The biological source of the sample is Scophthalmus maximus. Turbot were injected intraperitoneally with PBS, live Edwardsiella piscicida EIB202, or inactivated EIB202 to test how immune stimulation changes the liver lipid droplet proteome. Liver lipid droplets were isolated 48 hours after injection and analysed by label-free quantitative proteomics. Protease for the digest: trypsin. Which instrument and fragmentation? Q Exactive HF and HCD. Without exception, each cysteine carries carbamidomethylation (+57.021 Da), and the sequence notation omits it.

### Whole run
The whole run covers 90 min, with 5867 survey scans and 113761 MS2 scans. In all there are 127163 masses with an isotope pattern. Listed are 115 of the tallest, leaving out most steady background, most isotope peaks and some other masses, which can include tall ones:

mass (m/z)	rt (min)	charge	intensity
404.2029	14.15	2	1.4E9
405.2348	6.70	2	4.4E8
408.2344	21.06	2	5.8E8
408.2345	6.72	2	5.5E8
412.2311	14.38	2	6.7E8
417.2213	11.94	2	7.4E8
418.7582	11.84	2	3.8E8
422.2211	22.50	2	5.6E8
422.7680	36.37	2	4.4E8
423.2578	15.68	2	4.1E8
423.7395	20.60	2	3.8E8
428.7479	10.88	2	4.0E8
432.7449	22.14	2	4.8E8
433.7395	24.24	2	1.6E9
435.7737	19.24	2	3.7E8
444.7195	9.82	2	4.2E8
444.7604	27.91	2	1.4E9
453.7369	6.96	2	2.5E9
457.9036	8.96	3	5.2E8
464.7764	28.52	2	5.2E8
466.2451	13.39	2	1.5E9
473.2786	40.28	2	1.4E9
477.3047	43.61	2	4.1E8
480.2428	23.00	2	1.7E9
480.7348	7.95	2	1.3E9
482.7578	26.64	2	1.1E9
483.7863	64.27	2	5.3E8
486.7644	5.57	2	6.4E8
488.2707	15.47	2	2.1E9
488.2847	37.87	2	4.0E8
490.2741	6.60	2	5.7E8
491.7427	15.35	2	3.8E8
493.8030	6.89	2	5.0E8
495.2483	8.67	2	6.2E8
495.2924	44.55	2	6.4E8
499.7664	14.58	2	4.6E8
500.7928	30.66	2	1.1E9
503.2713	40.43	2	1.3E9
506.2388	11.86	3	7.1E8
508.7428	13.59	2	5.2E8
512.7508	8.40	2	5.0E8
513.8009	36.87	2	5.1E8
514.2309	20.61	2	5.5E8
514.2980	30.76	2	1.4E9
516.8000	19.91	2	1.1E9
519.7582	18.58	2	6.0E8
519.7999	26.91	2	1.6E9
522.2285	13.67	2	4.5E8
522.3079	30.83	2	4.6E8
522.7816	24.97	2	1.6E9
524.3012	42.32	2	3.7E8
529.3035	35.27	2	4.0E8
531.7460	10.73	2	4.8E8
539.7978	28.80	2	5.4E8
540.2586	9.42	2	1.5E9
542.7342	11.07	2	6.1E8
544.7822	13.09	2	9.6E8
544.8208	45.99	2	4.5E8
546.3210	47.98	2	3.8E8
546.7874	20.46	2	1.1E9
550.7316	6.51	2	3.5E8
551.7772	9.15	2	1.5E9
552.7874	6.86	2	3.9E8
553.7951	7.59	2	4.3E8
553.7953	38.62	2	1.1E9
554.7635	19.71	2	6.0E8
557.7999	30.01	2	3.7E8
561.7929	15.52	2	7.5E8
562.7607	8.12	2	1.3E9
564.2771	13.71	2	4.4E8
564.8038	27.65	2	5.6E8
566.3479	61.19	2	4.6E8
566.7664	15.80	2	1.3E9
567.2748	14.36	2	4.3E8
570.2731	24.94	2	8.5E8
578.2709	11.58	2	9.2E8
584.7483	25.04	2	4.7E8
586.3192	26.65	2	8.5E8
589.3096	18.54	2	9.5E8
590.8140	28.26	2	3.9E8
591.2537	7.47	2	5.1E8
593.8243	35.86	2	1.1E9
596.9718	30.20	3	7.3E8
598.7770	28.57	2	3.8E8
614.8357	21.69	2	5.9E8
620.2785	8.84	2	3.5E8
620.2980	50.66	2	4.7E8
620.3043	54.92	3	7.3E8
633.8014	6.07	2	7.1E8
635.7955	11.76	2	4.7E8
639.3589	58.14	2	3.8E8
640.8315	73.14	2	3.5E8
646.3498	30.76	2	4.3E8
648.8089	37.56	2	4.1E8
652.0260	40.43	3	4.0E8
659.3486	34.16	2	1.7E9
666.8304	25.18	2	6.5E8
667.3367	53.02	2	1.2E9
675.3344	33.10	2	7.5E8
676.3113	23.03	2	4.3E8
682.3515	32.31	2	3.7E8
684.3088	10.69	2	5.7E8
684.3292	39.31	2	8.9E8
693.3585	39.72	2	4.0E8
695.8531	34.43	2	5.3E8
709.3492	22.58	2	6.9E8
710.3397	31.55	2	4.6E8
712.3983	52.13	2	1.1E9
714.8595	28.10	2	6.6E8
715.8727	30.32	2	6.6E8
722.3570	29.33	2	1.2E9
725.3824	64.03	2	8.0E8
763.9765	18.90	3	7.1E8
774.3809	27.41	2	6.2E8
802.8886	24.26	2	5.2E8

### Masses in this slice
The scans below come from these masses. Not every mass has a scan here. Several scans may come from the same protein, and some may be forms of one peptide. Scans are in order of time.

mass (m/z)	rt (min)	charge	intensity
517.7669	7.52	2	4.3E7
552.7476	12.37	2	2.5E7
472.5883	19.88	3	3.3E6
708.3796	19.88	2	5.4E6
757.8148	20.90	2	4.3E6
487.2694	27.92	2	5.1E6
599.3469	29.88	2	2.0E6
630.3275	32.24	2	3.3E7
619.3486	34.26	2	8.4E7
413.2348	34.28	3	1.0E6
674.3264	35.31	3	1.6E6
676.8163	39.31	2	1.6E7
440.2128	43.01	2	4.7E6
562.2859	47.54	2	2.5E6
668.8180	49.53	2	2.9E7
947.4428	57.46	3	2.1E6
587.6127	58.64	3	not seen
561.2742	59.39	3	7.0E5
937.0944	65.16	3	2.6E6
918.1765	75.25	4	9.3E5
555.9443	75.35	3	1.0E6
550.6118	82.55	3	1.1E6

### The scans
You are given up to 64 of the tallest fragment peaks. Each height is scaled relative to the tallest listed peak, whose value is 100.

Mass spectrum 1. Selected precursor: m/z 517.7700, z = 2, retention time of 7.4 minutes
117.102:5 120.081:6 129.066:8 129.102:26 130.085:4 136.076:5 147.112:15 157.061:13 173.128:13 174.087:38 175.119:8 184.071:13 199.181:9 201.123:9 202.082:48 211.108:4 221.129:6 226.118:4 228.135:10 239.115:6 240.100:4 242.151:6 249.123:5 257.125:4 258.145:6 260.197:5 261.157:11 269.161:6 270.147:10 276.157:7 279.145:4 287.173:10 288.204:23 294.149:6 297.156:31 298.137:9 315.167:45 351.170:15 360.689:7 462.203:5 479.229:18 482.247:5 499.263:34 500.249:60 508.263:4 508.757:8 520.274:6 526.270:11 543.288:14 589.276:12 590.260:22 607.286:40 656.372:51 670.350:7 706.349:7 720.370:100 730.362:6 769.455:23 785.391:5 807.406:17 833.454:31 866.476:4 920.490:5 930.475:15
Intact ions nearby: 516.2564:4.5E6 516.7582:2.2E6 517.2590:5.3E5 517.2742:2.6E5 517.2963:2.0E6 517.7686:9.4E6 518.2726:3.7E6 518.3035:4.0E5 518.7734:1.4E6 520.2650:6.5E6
Ions assigned: 129.102 y1-H2O | 130.085 y1-NH3 | 147.112 y1 | 173.128 SI-CO internal | 174.087 a2 | 184.071 b2-H2O | 201.123 SI internal | 202.082 b2 | 242.151 IQ internal | 257.125 QQ internal | 287.173 a3 | 294.149 y2 | 297.156 b3-H2O | 298.137 b3-NH3 | 315.167 b3 | 351.170 y3 | 360.689 y6^2 | 462.203 y4-NH3 | 479.229 y4 | 543.288 y5-CH4SO | 590.260 y5-NH3 | 607.286 y5 | 656.372 y6-CH4SO | 720.370 y6 | 769.455 y7-CH4SO | 833.454 y7 | 920.490 y8
ID: NSIIQQGM(+15.99)K, 0.99

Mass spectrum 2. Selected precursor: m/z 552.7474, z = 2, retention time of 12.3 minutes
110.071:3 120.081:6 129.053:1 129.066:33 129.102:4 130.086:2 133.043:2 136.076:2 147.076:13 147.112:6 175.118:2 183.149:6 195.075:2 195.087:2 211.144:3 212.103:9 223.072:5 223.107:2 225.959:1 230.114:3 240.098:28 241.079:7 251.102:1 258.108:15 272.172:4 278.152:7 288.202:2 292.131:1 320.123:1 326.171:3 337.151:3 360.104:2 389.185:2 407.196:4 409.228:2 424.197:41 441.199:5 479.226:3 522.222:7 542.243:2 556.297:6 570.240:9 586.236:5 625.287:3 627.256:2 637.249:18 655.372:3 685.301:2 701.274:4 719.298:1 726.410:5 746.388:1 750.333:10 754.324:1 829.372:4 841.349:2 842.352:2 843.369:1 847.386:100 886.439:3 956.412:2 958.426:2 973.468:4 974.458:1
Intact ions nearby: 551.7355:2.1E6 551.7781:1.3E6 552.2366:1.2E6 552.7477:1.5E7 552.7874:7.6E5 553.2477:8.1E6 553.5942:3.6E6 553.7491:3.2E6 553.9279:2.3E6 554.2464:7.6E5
Ions assigned: 129.102 y1-H2O | 130.086 y1-NH3 | 147.112 y1 | 183.149 PL-CO internal | 211.144 PL internal | 230.114 a2 | 240.098 b2-H2O | 241.079 b2-NH3 | 258.108 b2 | 278.152 y2 | 326.171 PLD internal | 337.151 b3-H2O | 360.104 DDE internal | 389.185 y3-H2O | 407.196 y3 | 424.197 y7^2 | 441.199 PLDD internal | 479.226 y8-H2O^2 | 522.222 y4 | 570.240 PLDDE internal | 637.249 y5 | 750.333 y6 | 829.372 y7-H2O | 847.386 y7 | 958.426 y8-NH3
ID: EQPLDDEMK, 0.99
Likely co-fragmented peptide: GHYNNVSCAVFHPR [z=3] - 175.118 y1 | 195.087 b2 | 272.172 y2 | 409.228 y3 | 556.297 y4 | 586.236 b5 | 655.372 y5 | 685.301 b6 | 886.439 y7 | 973.468 y8

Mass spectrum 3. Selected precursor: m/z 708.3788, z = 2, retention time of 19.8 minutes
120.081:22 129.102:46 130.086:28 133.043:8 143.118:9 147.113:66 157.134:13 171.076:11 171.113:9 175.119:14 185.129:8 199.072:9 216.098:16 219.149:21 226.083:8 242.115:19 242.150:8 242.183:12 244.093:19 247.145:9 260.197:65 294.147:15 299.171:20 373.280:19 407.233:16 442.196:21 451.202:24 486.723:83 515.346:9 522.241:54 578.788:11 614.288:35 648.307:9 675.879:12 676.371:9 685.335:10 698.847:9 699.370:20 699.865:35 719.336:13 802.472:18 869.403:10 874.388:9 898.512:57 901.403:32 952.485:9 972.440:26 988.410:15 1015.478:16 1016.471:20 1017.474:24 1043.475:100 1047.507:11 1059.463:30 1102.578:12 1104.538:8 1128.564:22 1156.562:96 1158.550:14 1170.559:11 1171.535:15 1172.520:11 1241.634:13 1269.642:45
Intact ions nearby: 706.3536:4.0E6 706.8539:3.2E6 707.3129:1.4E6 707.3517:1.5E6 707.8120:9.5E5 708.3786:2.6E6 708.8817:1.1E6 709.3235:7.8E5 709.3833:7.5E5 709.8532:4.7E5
Ions assigned: 129.102 y1-H2O | 130.086 y1-NH3 | 143.118 VA-CO internal | 147.113 y1 | 157.134 AL-CO internal | 171.113 VA internal | 185.129 AL internal | 244.093 AGD internal | 260.197 y2 | 373.280 y3 | 442.196 b9-H2O^2 | 451.202 b9^2 | 486.723 b10^2 | 522.241 b11^2 | 578.788 b12^2 | 614.288 b6 | 685.335 b7 | 699.370 p-H2O^2 | 699.865 p-NH3^2 | 802.472 y8 | 901.403 b9 | 972.440 b10 | 1015.478 a11 | 1043.475 b11 | 1128.564 a12 | 1156.562 b12 | 1241.634 y13-H2O | 1269.642 b13
ID: RDVAGDASEAALLK, 0.99

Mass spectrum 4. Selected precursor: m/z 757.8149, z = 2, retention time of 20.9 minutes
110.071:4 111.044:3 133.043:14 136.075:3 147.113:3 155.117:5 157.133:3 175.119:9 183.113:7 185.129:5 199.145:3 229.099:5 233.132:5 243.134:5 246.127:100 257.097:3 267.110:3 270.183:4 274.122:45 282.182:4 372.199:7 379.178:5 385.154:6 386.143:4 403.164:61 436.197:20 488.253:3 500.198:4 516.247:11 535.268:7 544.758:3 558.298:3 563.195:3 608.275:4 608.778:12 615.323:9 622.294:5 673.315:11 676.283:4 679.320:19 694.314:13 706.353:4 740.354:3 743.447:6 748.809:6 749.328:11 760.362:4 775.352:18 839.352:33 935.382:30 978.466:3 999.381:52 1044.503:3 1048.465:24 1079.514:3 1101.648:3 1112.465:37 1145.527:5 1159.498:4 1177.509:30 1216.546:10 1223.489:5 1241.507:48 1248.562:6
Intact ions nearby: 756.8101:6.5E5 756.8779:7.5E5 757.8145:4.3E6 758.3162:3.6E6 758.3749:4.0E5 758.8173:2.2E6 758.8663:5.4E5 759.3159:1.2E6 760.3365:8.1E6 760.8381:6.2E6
Ions assigned: 133.043 a1 | 175.119 y1 | 243.134 IE internal | 246.127 a2 | 274.122 b2 | 372.199 y4-CH4SO | 379.178 y3 | 385.154 b3-H2O | 403.164 b3 | 436.197 y4 | 488.253 a4 | 500.198 y9^2 | 516.247 b4 | 535.268 y5 | 558.298 y6-CH4SO | 563.195 ELCC internal | 615.323 y7-CH4SO | 622.294 y6 | 676.283 b5 | 679.320 y7 | 748.809 p-H2O^2 | 775.352 y8-CH4SO | 839.352 y8 | 935.382 y9-CH4SO | 999.381 y9 | 1048.465 y10-CH4SO | 1112.465 y10 | 1177.509 y11-CH4SO | 1223.489 y11-H2O | 1241.507 y11
ID: CIELCCGSVGGM(+15.99)R, 0.99

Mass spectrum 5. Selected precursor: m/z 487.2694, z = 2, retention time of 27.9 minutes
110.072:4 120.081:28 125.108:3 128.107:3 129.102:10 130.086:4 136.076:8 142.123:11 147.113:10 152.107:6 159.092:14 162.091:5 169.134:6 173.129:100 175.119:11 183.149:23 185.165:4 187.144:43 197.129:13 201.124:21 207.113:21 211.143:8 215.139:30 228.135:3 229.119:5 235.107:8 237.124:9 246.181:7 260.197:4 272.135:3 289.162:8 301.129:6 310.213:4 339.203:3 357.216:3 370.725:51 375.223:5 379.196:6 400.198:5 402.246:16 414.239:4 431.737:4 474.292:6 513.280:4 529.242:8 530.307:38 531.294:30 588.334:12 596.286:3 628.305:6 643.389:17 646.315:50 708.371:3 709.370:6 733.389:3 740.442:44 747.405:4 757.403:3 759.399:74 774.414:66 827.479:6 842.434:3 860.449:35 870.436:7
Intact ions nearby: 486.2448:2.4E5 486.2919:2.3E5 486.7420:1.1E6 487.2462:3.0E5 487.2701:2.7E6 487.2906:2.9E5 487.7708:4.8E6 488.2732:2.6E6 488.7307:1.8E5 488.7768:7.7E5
Ions assigned: 175.119 y1 | 187.144 a2 | 197.129 b2-H2O | 215.139 b2 | 272.135 y2-NH3 | 289.162 y2 | 310.213 b3-H2O | 402.246 y3 | 513.280 y4-H2O | 531.294 y4 | 628.305 y5-H2O | 646.315 y5 | 759.399 y6 | 842.434 y7-H2O | 860.449 y7
ID: LTLDELNR, 0.99
Likely co-fragmented peptide: FSPIQINR [z=2] - 235.107 b2 | 530.307 y4 | 643.389 y5 | 740.442 y6 | 827.479 y7

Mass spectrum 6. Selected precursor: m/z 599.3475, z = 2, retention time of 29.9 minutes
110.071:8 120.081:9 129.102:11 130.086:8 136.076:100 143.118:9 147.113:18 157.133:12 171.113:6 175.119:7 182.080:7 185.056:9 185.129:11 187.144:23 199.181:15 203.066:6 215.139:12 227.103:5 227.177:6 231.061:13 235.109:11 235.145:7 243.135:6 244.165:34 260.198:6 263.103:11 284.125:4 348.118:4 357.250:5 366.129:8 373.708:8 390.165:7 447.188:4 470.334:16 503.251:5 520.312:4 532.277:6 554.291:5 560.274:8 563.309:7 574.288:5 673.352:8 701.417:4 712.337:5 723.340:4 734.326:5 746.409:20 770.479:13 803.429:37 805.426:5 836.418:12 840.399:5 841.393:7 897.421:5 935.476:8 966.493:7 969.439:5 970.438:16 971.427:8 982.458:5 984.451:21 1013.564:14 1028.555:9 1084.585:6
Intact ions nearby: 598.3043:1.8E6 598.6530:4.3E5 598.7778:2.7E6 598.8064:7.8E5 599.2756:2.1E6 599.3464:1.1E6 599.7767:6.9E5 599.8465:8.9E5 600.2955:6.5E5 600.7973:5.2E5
Ions assigned: 129.102 y1-H2O | 130.086 y1-NH3 | 147.113 y1 | 157.133 a2 | 185.129 b2 | 260.198 y2 | 470.334 y4 | 770.479 y7 | 1013.564 y9
ID: LADQSNVPILK, 0.99

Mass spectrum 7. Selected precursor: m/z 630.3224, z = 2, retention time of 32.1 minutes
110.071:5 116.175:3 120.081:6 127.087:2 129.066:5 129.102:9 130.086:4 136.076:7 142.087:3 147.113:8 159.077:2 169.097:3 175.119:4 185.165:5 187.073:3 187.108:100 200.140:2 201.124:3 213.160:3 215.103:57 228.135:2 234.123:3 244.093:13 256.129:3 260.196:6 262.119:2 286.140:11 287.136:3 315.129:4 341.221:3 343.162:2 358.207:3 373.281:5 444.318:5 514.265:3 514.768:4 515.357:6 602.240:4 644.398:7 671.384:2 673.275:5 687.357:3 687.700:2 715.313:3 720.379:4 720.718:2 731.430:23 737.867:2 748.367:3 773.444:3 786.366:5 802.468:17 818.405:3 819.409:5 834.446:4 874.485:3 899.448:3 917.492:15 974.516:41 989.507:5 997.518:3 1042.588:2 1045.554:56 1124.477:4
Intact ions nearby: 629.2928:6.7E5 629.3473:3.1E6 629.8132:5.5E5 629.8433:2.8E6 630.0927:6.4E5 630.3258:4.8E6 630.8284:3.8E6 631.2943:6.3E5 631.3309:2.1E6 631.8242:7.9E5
Compared with scan 3, this peptide measures about 156.11 Da lighter. Shared peaks include scan 3's y1, y2, y3 and y8.
Ions assigned: 129.066 AG internal | 129.102 y1-H2O | 130.086 y1-NH3 | 147.113 y1 | 159.077 AS internal | 187.073 DA internal | 187.108 a2 | 215.103 b2 | 228.135 VAG internal | 244.093 AGD internal | 260.196 y2 | 286.140 b3 | 315.129 AGDA internal | 343.162 b4 | 373.281 y3 | 444.318 y4 | 514.768 y11-NH3^2 | 515.357 y5 | 644.398 y6 | 731.430 y7 | 802.468 y8 | 917.492 y9 | 974.516 y10 | 1045.554 y11
ID: DVAGDASEAALLK, 0.90

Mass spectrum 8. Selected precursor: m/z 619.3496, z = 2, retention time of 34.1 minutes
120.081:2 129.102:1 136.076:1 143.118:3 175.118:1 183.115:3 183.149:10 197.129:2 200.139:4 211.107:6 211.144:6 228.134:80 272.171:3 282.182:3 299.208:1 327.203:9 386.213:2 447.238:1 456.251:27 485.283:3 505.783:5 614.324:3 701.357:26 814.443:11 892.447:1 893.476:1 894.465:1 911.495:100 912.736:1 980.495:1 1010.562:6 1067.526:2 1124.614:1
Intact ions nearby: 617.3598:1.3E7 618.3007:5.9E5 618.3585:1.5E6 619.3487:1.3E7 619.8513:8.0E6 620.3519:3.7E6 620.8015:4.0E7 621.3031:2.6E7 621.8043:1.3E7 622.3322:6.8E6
Ions assigned: 175.118 y1 | 183.149 PI-CO internal | 197.129 VP internal | 200.139 a2 | 211.107 b2-NH3 | 211.144 PI internal | 228.134 b2 | 272.171 y2 | 299.208 a3 | 327.203 b3 | 386.213 y3 | 456.251 y8^2 | 485.283 y4 | 505.783 y9^2 | 614.324 y5 | 701.357 y6 | 814.443 y7 | 893.476 y8-H2O | 894.465 y8-NH3 | 911.495 y8 | 1010.562 y9 | 1124.614 y10
ID: LNVPISEVNPR, 0.99

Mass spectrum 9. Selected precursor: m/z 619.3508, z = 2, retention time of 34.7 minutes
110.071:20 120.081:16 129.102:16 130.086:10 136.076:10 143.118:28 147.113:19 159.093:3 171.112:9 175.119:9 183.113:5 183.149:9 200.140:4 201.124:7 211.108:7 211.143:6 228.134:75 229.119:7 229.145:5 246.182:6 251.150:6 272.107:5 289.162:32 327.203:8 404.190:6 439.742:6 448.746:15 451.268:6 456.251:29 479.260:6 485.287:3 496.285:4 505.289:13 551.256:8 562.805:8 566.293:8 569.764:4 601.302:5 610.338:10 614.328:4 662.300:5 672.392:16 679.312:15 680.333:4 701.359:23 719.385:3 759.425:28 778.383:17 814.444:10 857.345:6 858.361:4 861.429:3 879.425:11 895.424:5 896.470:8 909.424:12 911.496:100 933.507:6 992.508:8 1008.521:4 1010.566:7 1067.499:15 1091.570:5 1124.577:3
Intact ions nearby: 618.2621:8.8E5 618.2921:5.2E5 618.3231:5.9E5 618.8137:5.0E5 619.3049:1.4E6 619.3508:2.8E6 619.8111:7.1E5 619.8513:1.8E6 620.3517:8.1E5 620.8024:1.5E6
Same precursor as scan 8. Recurring here: that scan's y1, y4, y5, y6, y7, y8, y8^2 and y9.
Ions assigned: 175.119 y1 | 200.140 a2 | 211.108 b2-NH3 | 228.134 b2 | 327.203 b3 | 456.251 y8^2 | 485.287 y4 | 562.805 y10^2 | 610.338 p-H2O^2 | 614.328 y5 | 701.359 y6 | 814.444 y7 | 911.496 y8 | 1010.566 y9
ID: LNVPISEVNPR, 0.99

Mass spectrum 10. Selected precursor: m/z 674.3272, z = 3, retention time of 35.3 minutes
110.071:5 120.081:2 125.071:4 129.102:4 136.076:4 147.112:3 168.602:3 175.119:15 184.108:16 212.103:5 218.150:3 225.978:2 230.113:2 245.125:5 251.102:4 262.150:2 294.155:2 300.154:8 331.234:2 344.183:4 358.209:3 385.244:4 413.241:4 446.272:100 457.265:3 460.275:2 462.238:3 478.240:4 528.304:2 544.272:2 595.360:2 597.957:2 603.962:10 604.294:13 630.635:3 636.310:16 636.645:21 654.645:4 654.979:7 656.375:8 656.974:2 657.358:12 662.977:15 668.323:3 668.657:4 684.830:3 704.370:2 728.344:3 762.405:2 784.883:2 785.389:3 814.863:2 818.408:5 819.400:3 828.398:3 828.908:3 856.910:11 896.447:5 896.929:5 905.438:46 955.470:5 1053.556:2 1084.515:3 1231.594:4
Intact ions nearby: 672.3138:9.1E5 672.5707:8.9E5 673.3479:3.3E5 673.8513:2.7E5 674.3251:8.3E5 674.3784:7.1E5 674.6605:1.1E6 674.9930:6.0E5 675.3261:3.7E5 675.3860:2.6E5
Ions assigned: 110.071 imm(H) | 120.081 imm(F) | 175.119 y1 | 184.108 a2 | 212.103 b2 | 344.183 y5-NH3^2 | 462.238 y3 | 478.240 y7^2 | 603.962 y15^3 | 604.294 y15^3 isotope | 636.310 y16^3 | 636.645 y16^3 isotope | 668.323 p-H2O^3 | 668.657 p-NH3^3 | 684.830 y10^2 | 704.370 y5 | 728.344 y11^2 | 784.883 y12^2 | 785.389 y12^2 isotope | 818.408 y6 | 819.400 y13-H2O^2 | 828.398 y13^2 | 856.910 y14^2 | 896.929 y15-NH3^2 | 905.438 y15^2 | 955.470 y7 | 1084.515 y8 | 1231.594 y9
ID: NPPGSLSHFEHNLETWR, 0.99

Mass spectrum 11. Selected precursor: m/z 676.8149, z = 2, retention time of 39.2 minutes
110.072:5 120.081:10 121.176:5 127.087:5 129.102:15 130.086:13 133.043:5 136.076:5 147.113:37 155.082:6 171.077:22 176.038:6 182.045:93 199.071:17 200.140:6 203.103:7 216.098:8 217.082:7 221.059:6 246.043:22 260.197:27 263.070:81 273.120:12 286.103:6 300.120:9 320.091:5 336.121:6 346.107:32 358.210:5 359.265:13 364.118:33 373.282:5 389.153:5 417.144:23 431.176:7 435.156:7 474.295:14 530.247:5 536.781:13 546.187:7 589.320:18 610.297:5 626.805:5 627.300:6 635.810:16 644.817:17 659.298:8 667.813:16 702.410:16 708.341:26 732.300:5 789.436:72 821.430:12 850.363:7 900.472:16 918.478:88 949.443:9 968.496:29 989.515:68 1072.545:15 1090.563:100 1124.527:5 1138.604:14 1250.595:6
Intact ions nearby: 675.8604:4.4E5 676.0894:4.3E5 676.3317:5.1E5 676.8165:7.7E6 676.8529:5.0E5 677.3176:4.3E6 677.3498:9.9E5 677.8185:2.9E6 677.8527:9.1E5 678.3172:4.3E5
Ions assigned: 129.102 y1-H2O | 130.086 y1-NH3 | 147.113 y1 | 199.071 b2-CH4SO | 217.082 ES internal | 260.197 y2 | 263.070 b2 | 300.120 b3-CH4SO | 336.121 a3 | 346.107 b3-H2O | 359.265 y3 | 364.118 b3 | 417.144 b4-H2O | 431.176 SLDD internal | 435.156 b4 | 474.295 y4 | 536.781 y10-H2O^2 | 546.187 b5-H2O | 589.320 y5 | 610.297 y11-H2O^2 | 644.817 p-CH4SO^2 | 667.813 p-H2O^2 | 702.410 y6 | 789.436 y7 | 900.472 y8-H2O | 918.478 y8 | 989.515 y9 | 1072.545 y10-H2O | 1090.563 y10
ID: DM(+15.99)TAESLDDVLK, 0.99
Likely co-fragmented peptide: SQGIFIGGGNTFR [z=2] - 216.098 b2 | 273.120 b3 | 708.341 y7 | 821.430 y8 | 968.496 y9 | 1138.604 y11

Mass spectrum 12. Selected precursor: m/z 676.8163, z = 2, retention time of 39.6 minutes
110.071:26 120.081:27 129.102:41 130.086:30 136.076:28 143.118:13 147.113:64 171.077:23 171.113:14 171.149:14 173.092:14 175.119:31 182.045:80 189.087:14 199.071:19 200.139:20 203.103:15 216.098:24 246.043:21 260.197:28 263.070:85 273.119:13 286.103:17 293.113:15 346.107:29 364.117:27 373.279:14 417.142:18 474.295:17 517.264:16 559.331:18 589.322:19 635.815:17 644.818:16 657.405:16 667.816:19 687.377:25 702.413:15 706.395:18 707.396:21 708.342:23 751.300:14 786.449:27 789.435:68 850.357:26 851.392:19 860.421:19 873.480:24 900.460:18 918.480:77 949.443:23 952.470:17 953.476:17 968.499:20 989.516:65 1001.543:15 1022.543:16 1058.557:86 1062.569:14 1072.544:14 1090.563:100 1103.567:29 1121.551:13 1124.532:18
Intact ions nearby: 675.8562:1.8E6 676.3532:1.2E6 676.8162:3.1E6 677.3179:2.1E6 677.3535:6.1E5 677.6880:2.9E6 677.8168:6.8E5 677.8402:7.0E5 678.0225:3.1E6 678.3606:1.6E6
Same precursor as scan 11 and at about the same time. Recurring here: scan 11's y1, y2, y4, y5, y7, y8, y9 and y10.
Ions assigned: 129.102 y1-H2O | 130.086 y1-NH3 | 147.113 y1 | 199.071 b2-CH4SO | 260.197 y2 | 263.070 b2 | 346.107 b3-H2O | 364.117 b3 | 417.142 b4-H2O | 474.295 y4 | 589.322 y5 | 644.818 p-CH4SO^2 | 667.816 p-H2O^2 | 789.435 y7 | 900.460 y8-H2O | 918.480 y8 | 989.516 y9 | 1072.544 y10-H2O | 1090.563 y10
ID: DM(+15.99)TAESLDDVLK, 0.99

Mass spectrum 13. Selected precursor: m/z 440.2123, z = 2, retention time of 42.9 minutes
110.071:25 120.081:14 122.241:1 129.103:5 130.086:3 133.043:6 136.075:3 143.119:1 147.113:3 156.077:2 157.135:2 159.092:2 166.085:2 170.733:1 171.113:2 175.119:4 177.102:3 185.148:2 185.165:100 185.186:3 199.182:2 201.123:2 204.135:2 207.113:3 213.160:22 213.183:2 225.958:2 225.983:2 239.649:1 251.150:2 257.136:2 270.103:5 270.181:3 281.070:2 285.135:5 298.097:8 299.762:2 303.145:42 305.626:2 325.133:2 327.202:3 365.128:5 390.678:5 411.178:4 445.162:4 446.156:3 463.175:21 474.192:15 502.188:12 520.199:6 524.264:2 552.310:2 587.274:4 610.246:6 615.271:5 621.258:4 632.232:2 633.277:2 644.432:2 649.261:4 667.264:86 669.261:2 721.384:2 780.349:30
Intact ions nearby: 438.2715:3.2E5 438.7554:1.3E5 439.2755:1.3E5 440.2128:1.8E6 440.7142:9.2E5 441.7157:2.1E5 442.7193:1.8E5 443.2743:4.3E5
Ions assigned: 110.071 imm(H) | 120.081 imm(F) | 133.043 imm(C(cam)) | 143.119 LG-CO internal | 166.085 y1 | 171.113 LG internal | 185.165 a2 | 213.160 b2 | 270.103 CH-CO internal | 270.181 b3 | 285.135 y2-H2O | 298.097 CH internal | 303.145 y2 | 305.626 y4^2 | 365.128 GFC internal | 390.678 y6^2 | 445.162 y3-H2O | 463.175 y3 | 502.188 GFCH internal | 610.246 y4 | 667.264 y5 | 780.349 y6
ID: VLGFCHF, 0.99

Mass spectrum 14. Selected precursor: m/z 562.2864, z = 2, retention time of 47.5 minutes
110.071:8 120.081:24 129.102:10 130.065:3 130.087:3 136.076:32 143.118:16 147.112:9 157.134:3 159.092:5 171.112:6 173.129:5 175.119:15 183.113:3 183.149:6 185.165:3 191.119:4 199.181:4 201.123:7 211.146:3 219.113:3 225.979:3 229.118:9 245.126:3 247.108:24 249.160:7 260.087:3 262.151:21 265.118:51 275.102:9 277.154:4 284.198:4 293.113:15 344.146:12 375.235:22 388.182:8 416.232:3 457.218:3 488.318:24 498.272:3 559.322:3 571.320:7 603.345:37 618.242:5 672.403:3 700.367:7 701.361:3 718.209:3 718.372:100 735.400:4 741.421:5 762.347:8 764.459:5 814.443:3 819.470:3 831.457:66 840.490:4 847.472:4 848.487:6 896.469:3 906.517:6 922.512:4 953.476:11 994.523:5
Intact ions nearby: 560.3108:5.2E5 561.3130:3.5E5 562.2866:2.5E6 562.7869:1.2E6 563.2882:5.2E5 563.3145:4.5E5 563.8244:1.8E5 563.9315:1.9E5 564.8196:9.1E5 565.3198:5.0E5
Ions assigned: 136.076 imm(Y) | 173.129 LS-CO internal | 175.119 y1 | 183.113 LS-H2O internal | 201.123 LS internal | 229.118 LD internal | 245.126 y2-NH3 | 249.160 YL-CO internal | 262.151 y2 | 265.118 a2 | 275.102 b2-H2O | 277.154 YL internal | 293.113 b2 | 344.146 LDD internal | 375.235 y3 | 388.182 b3-H2O | 416.232 y7^2 | 488.318 y4 | 603.345 y5 | 618.242 b5-H2O | 700.367 y6-H2O | 718.372 y6 | 831.457 y7 | 994.523 y8
ID: EYLDDLLSR, 0.99

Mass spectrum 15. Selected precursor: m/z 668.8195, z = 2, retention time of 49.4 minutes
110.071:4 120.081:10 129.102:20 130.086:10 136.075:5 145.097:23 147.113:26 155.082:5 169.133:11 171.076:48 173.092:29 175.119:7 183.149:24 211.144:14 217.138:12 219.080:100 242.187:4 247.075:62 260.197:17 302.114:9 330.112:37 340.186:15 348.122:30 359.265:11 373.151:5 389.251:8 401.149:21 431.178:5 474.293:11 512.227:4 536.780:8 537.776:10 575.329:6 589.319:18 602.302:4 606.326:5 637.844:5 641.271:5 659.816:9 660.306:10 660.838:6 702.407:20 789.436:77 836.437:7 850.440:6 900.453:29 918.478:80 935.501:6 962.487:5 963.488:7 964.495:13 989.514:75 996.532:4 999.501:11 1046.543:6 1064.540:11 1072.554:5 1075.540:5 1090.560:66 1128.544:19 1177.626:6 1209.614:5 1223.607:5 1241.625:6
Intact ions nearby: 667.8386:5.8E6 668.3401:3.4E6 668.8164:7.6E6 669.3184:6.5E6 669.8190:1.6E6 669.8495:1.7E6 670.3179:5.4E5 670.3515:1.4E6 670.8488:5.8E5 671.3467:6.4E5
Relative to scan 11, this peptide measures about 15.99 Da lighter. Shared peaks include scan 11's y3, y4, y5, y6, y7, y8, y9 and y10. Shifted by that mass: scan 11's b2 to 247.075, b3 to 348.122.
Ions assigned: 129.102 y1-H2O | 130.086 y1-NH3 | 145.097 TA-CO internal | 147.113 y1 | 155.082 TA-H2O internal | 173.092 TA internal | 219.080 a2 | 242.187 y2-H2O | 247.075 b2 | 260.197 y2 | 330.112 b3-H2O | 348.122 b3 | 359.265 y3 | 401.149 b4-H2O | 431.178 SLDD internal | 474.293 y4 | 536.780 y10-H2O^2 | 589.319 y5 | 602.302 y11-H2O^2 | 659.816 p-H2O^2 | 660.306 p-NH3^2 | 702.407 y6 | 789.436 y7 | 918.478 y8 | 989.514 y9 | 1072.554 y10-H2O | 1090.560 y10
ID: DMTAESLDDVLK, 0.99

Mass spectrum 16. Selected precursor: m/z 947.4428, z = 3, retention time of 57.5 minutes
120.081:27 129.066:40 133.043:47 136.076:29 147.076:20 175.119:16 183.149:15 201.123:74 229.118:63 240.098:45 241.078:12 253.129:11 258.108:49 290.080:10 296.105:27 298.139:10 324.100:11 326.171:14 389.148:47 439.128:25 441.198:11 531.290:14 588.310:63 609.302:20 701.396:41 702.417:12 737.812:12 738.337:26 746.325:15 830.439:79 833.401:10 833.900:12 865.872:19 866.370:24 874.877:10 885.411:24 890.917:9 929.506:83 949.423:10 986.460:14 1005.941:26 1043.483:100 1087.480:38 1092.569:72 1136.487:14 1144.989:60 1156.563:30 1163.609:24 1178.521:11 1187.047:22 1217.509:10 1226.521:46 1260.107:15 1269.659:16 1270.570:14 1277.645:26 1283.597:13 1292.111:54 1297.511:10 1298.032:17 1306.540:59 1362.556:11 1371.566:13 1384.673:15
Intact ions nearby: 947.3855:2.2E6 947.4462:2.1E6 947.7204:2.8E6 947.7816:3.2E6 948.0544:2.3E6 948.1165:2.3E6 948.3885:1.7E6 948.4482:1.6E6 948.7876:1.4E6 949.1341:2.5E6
Ions assigned: 120.081 imm(F) | 136.076 imm(Y) | 175.119 y1 | 240.098 b2-H2O | 258.108 b2 | 326.171 PLD internal | 441.198 PLDD internal | 531.290 y5 | 588.310 y6 | 701.396 y7 | 830.439 y8 | 865.872 b15-H2O^2 | 866.370 b15-NH3^2 | 874.877 b15^2 | 929.506 y9 | 1005.941 b17^2 | 1092.569 y10 | 1163.609 y11 | 1178.521 y21-NH3^2 | 1187.047 y21^2 | 1217.509 b10 | 1260.107 y23-CH4SO^2 | 1277.645 y12 | 1283.597 y23-NH3^2 | 1292.111 y23^2
ID: EQPLDDEM(+15.99)KDAFQNAYVELGGLGER, 0.99
Likely co-fragmented peptide: VECYDYDDDGSHDLIGTFETTMTR [z=3] - 229.118 b2 | 389.148 b3 | 609.302 y5 | 885.411 y7 | 986.460 y8 | 1043.483 y9 | 1156.563 y10 | 1269.659 y11 | 1384.673 y12

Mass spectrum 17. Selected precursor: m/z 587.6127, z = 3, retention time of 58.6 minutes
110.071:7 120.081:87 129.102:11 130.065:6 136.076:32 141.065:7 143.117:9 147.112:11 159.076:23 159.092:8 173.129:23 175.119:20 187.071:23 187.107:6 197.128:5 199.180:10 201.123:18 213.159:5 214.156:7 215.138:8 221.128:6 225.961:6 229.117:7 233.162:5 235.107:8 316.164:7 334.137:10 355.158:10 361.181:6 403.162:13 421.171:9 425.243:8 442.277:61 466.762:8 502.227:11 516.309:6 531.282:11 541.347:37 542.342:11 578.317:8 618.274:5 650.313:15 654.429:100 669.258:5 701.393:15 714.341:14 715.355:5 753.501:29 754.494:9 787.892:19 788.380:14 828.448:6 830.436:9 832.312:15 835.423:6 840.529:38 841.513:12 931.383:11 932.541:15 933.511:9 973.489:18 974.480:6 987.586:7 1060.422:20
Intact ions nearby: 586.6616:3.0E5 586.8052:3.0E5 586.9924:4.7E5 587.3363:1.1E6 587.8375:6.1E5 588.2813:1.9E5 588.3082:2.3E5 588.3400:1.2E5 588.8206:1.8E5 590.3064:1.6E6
Ions assigned: nothing assigned
ID: not identified

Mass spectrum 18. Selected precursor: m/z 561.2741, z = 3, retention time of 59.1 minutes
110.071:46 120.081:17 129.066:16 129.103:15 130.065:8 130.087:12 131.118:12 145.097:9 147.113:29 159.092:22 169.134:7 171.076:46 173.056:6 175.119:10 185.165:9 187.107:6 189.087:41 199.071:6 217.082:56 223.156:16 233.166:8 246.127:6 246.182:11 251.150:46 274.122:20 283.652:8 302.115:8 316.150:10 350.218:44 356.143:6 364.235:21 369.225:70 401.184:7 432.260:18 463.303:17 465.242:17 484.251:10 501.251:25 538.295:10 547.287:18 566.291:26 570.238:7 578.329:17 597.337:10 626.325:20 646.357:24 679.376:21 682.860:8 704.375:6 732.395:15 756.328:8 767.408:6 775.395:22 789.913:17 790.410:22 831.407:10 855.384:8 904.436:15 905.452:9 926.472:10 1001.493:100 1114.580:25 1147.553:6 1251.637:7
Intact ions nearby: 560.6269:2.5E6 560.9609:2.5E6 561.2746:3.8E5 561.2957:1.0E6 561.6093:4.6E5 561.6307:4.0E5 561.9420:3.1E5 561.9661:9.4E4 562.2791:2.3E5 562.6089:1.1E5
Ions assigned: 120.081 imm(F) | 175.119 y1 | 246.127 a2 | 274.122 b2 | 369.225 y3 | 484.251 y4 | 597.337 y5 | 704.375 b6 | 767.408 y7-CH4SO | 831.407 y7
ID: LCFIGLM(+15.99)SM(+15.99)IDPPR, 0.90
Likely co-fragmented peptide: TDVLHLPEEVDWVK [z=3] - 147.113 y1 | 217.082 b2 | 246.182 y2 | 316.150 b3 | 432.260 y3 | 547.287 y4 | 566.291 b5 | 646.357 y5 | 679.376 b6 | 775.395 y6 | 904.436 y7 | 1001.493 y8 | 1114.580 y9 | 1251.637 y10

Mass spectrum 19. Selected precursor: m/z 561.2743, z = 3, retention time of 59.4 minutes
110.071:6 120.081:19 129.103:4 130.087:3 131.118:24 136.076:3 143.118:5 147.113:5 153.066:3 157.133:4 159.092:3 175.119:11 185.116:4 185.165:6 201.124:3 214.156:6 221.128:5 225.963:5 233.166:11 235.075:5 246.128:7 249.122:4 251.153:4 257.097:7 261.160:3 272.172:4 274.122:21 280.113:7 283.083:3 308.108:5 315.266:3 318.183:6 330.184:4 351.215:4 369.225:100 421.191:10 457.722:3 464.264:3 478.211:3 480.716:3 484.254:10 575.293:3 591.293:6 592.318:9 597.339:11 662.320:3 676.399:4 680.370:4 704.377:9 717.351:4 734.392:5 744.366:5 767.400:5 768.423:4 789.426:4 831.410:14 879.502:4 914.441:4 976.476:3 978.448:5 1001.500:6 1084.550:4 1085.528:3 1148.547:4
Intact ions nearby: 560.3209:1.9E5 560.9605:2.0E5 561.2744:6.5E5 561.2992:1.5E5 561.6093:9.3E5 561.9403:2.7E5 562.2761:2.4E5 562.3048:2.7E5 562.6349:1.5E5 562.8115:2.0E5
The same precursor as scan 18 and at about the same time. Shared peaks include scan 18's b2, b6, y1, y3, y4, y5 and y7.
Ions assigned: 120.081 imm(F) | 175.119 y1 | 185.116 y3^2 | 233.166 FI-CO internal | 235.075 M(+15.99)S internal | 246.128 a2 | 261.160 FI internal | 272.172 y2 | 274.122 b2 | 280.113 CF-CO internal | 308.108 CF internal | 318.183 FIG internal | 351.215 y3-H2O | 369.225 y3 | 421.191 b3 | 478.211 CFIG internal | 480.716 y8-H2O^2 | 484.254 y4 | 591.293 b5 | 597.339 y5 | 680.370 y6-CH4SO | 704.377 b6 | 744.366 y6 | 831.410 y7 | 914.441 y8-CH4SO | 978.448 y8 | 1084.550 y10-CH4SO | 1148.547 y10
ID: LCFIGLM(+15.99)SM(+15.99)IDPPR, 0.99

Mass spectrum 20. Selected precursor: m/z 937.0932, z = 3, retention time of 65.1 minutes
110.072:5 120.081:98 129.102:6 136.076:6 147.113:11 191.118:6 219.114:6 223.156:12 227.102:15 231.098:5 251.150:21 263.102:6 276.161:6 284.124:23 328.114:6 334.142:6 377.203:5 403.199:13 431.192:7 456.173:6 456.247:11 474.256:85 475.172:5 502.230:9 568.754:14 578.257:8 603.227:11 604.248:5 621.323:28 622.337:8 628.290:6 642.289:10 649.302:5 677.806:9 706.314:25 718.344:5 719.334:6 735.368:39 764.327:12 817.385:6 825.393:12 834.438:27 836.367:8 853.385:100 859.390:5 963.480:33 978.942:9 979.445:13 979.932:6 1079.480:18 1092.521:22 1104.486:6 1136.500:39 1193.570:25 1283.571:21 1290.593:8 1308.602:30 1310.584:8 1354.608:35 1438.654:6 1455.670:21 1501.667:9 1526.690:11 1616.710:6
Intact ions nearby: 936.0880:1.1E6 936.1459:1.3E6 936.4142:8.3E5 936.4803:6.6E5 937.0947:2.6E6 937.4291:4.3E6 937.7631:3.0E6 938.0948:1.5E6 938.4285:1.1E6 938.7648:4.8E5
Ions assigned: 110.072 imm(H) | 120.081 imm(F) | 129.102 y1-H2O | 147.113 y1 | 191.118 FA-CO internal | 219.114 FA internal | 223.156 a2 | 227.102 PE internal | 231.098 TE internal | 251.150 b2 | 263.102 FD internal | 284.124 PEG internal | 328.114 PDD internal | 334.142 EGF internal | 377.203 y3 | 431.192 FPEG internal | 456.173 PDDQ internal | 456.247 y4-H2O | 474.256 y4 | 502.230 QFPE internal | 568.754 b10^2 | 578.257 b5 | 621.323 y5 | 642.289 b11^2 | 649.302 PEGFAF internal | 677.806 b12^2 | 706.314 b6 | 718.344 y6-NH3 | 719.334 y12-H2O^2 | 735.368 y6 | 825.393 a7 | 834.438 y7 | 853.385 b7 | 963.480 y8 | 978.942 y17^2 | 979.445 y17^2 isotope | 1079.480 b9 | 1092.521 y9 | 1136.500 b10 | 1193.570 y10 | 1283.571 b11 | 1290.593 y11-H2O | 1308.602 y11 | 1354.608 b12 | 1455.670 y12 | 1501.667 b13 | 1526.690 y13 | 1616.710 b14
ID: HLPDDQFPEGFAFDTEEVNFPTEK, 0.99

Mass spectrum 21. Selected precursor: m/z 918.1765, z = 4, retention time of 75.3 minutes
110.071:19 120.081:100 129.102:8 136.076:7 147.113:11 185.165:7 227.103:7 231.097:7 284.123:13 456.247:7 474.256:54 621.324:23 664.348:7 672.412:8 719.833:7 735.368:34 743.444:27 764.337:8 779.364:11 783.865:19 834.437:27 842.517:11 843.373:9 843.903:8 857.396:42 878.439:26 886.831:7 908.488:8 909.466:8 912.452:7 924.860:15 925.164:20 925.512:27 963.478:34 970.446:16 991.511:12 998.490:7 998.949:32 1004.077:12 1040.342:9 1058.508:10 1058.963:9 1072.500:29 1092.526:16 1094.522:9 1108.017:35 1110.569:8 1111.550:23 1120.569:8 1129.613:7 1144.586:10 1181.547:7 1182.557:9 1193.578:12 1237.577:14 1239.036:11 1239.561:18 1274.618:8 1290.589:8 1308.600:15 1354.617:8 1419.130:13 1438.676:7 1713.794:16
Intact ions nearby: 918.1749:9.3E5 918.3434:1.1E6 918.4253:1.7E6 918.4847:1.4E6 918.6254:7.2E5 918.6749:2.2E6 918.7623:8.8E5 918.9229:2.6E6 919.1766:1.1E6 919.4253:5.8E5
Relative to scan 20, the neutral mass is about 860.42 Da heavier. Recurring here: that scan's y4, y5, y6, y7, y8, y9, y10 and y11. Shifted by that mass, divided by the ion's charge: scan 20's b2 to 1111.550 (b9 here), b5 to 1438.676 (b12 here), b7 to 1713.794 (b14 here), b10^2 to 998.949 (b17^2 here), b11^2 to 1072.500 (b18^2 here).
Ions assigned: 110.071 imm(H) | 120.081 imm(F) | 129.102 y1-H2O | 147.113 y1 | 185.165 a2 | 227.103 PE internal | 231.097 TE internal | 284.123 PEG internal | 456.247 y4-H2O | 474.256 y4 | 621.324 y5 | 719.833 b12^2 | 735.368 y6 | 783.865 b13^2 | 834.437 y7 | 857.396 b14^2 | 963.478 y8 | 970.446 b16^2 | 998.949 b17^2 | 1072.500 b18^2 | 1092.526 y9 | 1108.017 b19^2 | 1111.550 b9 | 1181.547 b20^2 | 1193.578 y10 | 1290.589 y11-H2O | 1308.600 y11 | 1438.676 b12 | 1713.794 b14
ID: VLGFCHFHLPDDQFPEGFAFDTEEVNFPTEK, 0.99

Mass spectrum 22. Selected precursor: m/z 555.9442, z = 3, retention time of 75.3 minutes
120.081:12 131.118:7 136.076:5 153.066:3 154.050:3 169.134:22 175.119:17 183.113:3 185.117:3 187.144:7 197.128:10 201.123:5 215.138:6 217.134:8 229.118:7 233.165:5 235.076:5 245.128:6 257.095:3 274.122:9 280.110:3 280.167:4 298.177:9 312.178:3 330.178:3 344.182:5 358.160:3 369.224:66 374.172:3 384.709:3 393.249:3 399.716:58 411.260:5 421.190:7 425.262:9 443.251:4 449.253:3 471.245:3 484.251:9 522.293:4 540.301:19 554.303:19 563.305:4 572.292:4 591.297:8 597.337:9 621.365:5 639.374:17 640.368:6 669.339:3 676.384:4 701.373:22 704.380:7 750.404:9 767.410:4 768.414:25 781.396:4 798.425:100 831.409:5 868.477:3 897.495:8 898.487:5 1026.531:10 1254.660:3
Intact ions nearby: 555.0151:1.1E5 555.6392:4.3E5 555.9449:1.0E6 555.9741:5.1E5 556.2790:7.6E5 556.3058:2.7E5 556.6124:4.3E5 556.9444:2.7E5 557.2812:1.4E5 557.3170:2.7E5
Against scan 18, this peptide measures about 15.99 Da lighter. Recurring here: scan 18's b2, b6, y1, y3, y4, y5 and y7.
Ions assigned: 120.081 imm(F) | 175.119 y1 | 185.117 y3^2 | 274.122 b2 | 369.224 y3 | 421.190 b3 | 484.251 y4 | 563.305 a5 | 591.297 b5 | 597.337 y5 | 676.384 a6 | 704.380 b6 | 767.410 y7-CH4SO | 831.409 y7
ID: LCFIGLMSM(+15.99)IDPPR, 0.95

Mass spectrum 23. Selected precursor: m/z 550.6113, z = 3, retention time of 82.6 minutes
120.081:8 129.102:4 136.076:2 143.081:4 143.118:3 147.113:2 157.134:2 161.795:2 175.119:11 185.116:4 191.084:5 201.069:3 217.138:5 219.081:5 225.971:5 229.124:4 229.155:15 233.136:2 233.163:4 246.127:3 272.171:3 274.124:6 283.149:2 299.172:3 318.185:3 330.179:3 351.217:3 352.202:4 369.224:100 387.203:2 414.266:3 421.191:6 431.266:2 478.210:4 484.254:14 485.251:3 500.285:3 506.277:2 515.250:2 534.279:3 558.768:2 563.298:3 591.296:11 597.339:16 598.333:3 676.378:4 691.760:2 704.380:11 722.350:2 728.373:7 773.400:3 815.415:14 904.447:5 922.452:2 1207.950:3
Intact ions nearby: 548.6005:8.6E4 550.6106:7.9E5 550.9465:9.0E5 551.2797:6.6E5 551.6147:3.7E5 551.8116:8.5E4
Relative to scan 22, the neutral mass is about 16.00 Da lighter. Shared peaks include that scan's b3, b5, b6, y1, y3, y3^2, y4 and y5. Shifted by that mass: scan 22's y7 to 815.415.
Ions assigned: 120.081 imm(F) | 175.119 y1 | 185.116 y3^2 | 191.084 MS-CO internal | 201.069 MS-H2O internal | 219.081 MS internal | 246.127 a2 | 272.171 y2 | 274.124 b2 | 299.172 y5^2 | 351.217 y3-H2O | 352.202 y3-NH3 | 369.224 y3 | 421.191 b3 | 431.266 FIGL internal | 478.210 CFIG internal | 484.254 y4 | 506.277 a4 | 534.279 b4 | 563.298 a5 | 591.296 b5 | 597.339 y5 | 704.380 b6 | 728.373 y6 | 815.415 y7 | 904.447 b8-H2O | 922.452 b8
ID: LCFIGLMSMIDPPR, 0.99

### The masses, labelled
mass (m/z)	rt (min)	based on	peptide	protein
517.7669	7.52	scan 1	NSIIQQGM(+15.99)K	Sodium/potassium-transporting ATPase subunit alpha-1 (A0A6A4TT33)
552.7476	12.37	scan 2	EQPLDDEMK	Sodium/potassium-transporting ATPase subunit alpha-1 (A0A6A4TT33)
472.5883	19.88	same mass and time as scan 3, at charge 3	RDVAGDASEAALLK	Sodium/potassium-transporting ATPase subunit alpha-1 (A0A6A4TT33)
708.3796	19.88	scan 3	RDVAGDASEAALLK	Sodium/potassium-transporting ATPase subunit alpha-1 (A0A6A4TT33)
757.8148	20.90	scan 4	CIELCCGSVGGM(+15.99)R	Sodium/potassium-transporting ATPase subunit alpha-1 (A0A6A4TT33)
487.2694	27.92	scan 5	LTLDELNR	Sodium/potassium-transporting ATPase subunit alpha-1 (A0A6A4TT33)
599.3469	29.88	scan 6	LADQSNVPILK	Sodium/potassium-transporting ATPase subunit alpha-1 (A0A6A4TT33)
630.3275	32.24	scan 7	DVAGDASEAALLK	Sodium/potassium-transporting ATPase subunit alpha-1 (A0A6A4TT33)
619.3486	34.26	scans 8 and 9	LNVPISEVNPR	Sodium/potassium-transporting ATPase subunit alpha-1 (A0A6A4TT33)
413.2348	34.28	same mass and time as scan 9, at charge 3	LNVPISEVNPR	Sodium/potassium-transporting ATPase subunit alpha-1 (A0A6A4TT33)
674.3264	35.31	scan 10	NPPGSLSHFEHNLETWR	Guanine nucleotide-binding protein-like 1 (A0A2U9AXL6)
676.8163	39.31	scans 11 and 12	DM(+15.99)TAESLDDVLK	Sodium/potassium-transporting ATPase subunit alpha-1 (A0A6A4TT33)
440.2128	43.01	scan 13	VLGFCHF	Sodium/potassium-transporting ATPase subunit alpha-1 (A0A6A4TT33)
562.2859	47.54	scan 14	EYLDDLLSR	Guanine nucleotide-binding protein-like 1 (A0A2U9AXL6)
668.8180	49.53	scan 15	DMTAESLDDVLK	Sodium/potassium-transporting ATPase subunit alpha-1 (A0A6A4TT33)
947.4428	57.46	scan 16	EQPLDDEM(+15.99)KDAFQNAYVELGGLGER	Sodium/potassium-transporting ATPase subunit alpha-1 (A0A6A4TT33)
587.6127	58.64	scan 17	unlabelled	-
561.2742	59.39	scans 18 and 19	LCFIGLM(+15.99)SM(+15.99)IDPPR	Sodium/potassium-transporting ATPase subunit alpha-1 (A0A6A4TT33)
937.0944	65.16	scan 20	HLPDDQFPEGFAFDTEEVNFPTEK	Sodium/potassium-transporting ATPase subunit alpha-1 (A0A6A4TT33)
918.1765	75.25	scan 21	VLGFCHFHLPDDQFPEGFAFDTEEVNFPTEK	Sodium/potassium-transporting ATPase subunit alpha-1 (A0A6A4TT33)
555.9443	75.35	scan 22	LCFIGLMSM(+15.99)IDPPR	Sodium/potassium-transporting ATPase subunit alpha-1 (A0A6A4TT33)
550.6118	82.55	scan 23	LCFIGLMSMIDPPR	Sodium/potassium-transporting ATPase subunit alpha-1 (A0A6A4TT33)

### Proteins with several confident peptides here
- Scans 1, 2, 3, 4, 5, 6, 7, 8, 9, 11, 12, 13, 15, 16, 18, 19, 20, 21, 22 and 23: 14 peptides of Sodium/potassium-transporting ATPase subunit alpha-1 (F2P81_002400, A0A6A4TT33). These scans cover residues 451-488, 544-613, 665-675, 689-700, 959-967 and 1081-1088 of its 2083 residues.
- Scans 10 and 14: 2 peptides of Guanine nucleotide-binding protein-like 1 (SMAX5B_011680, A0A2U9AXL6). These scans cover residues 148-173 of its 485 residues.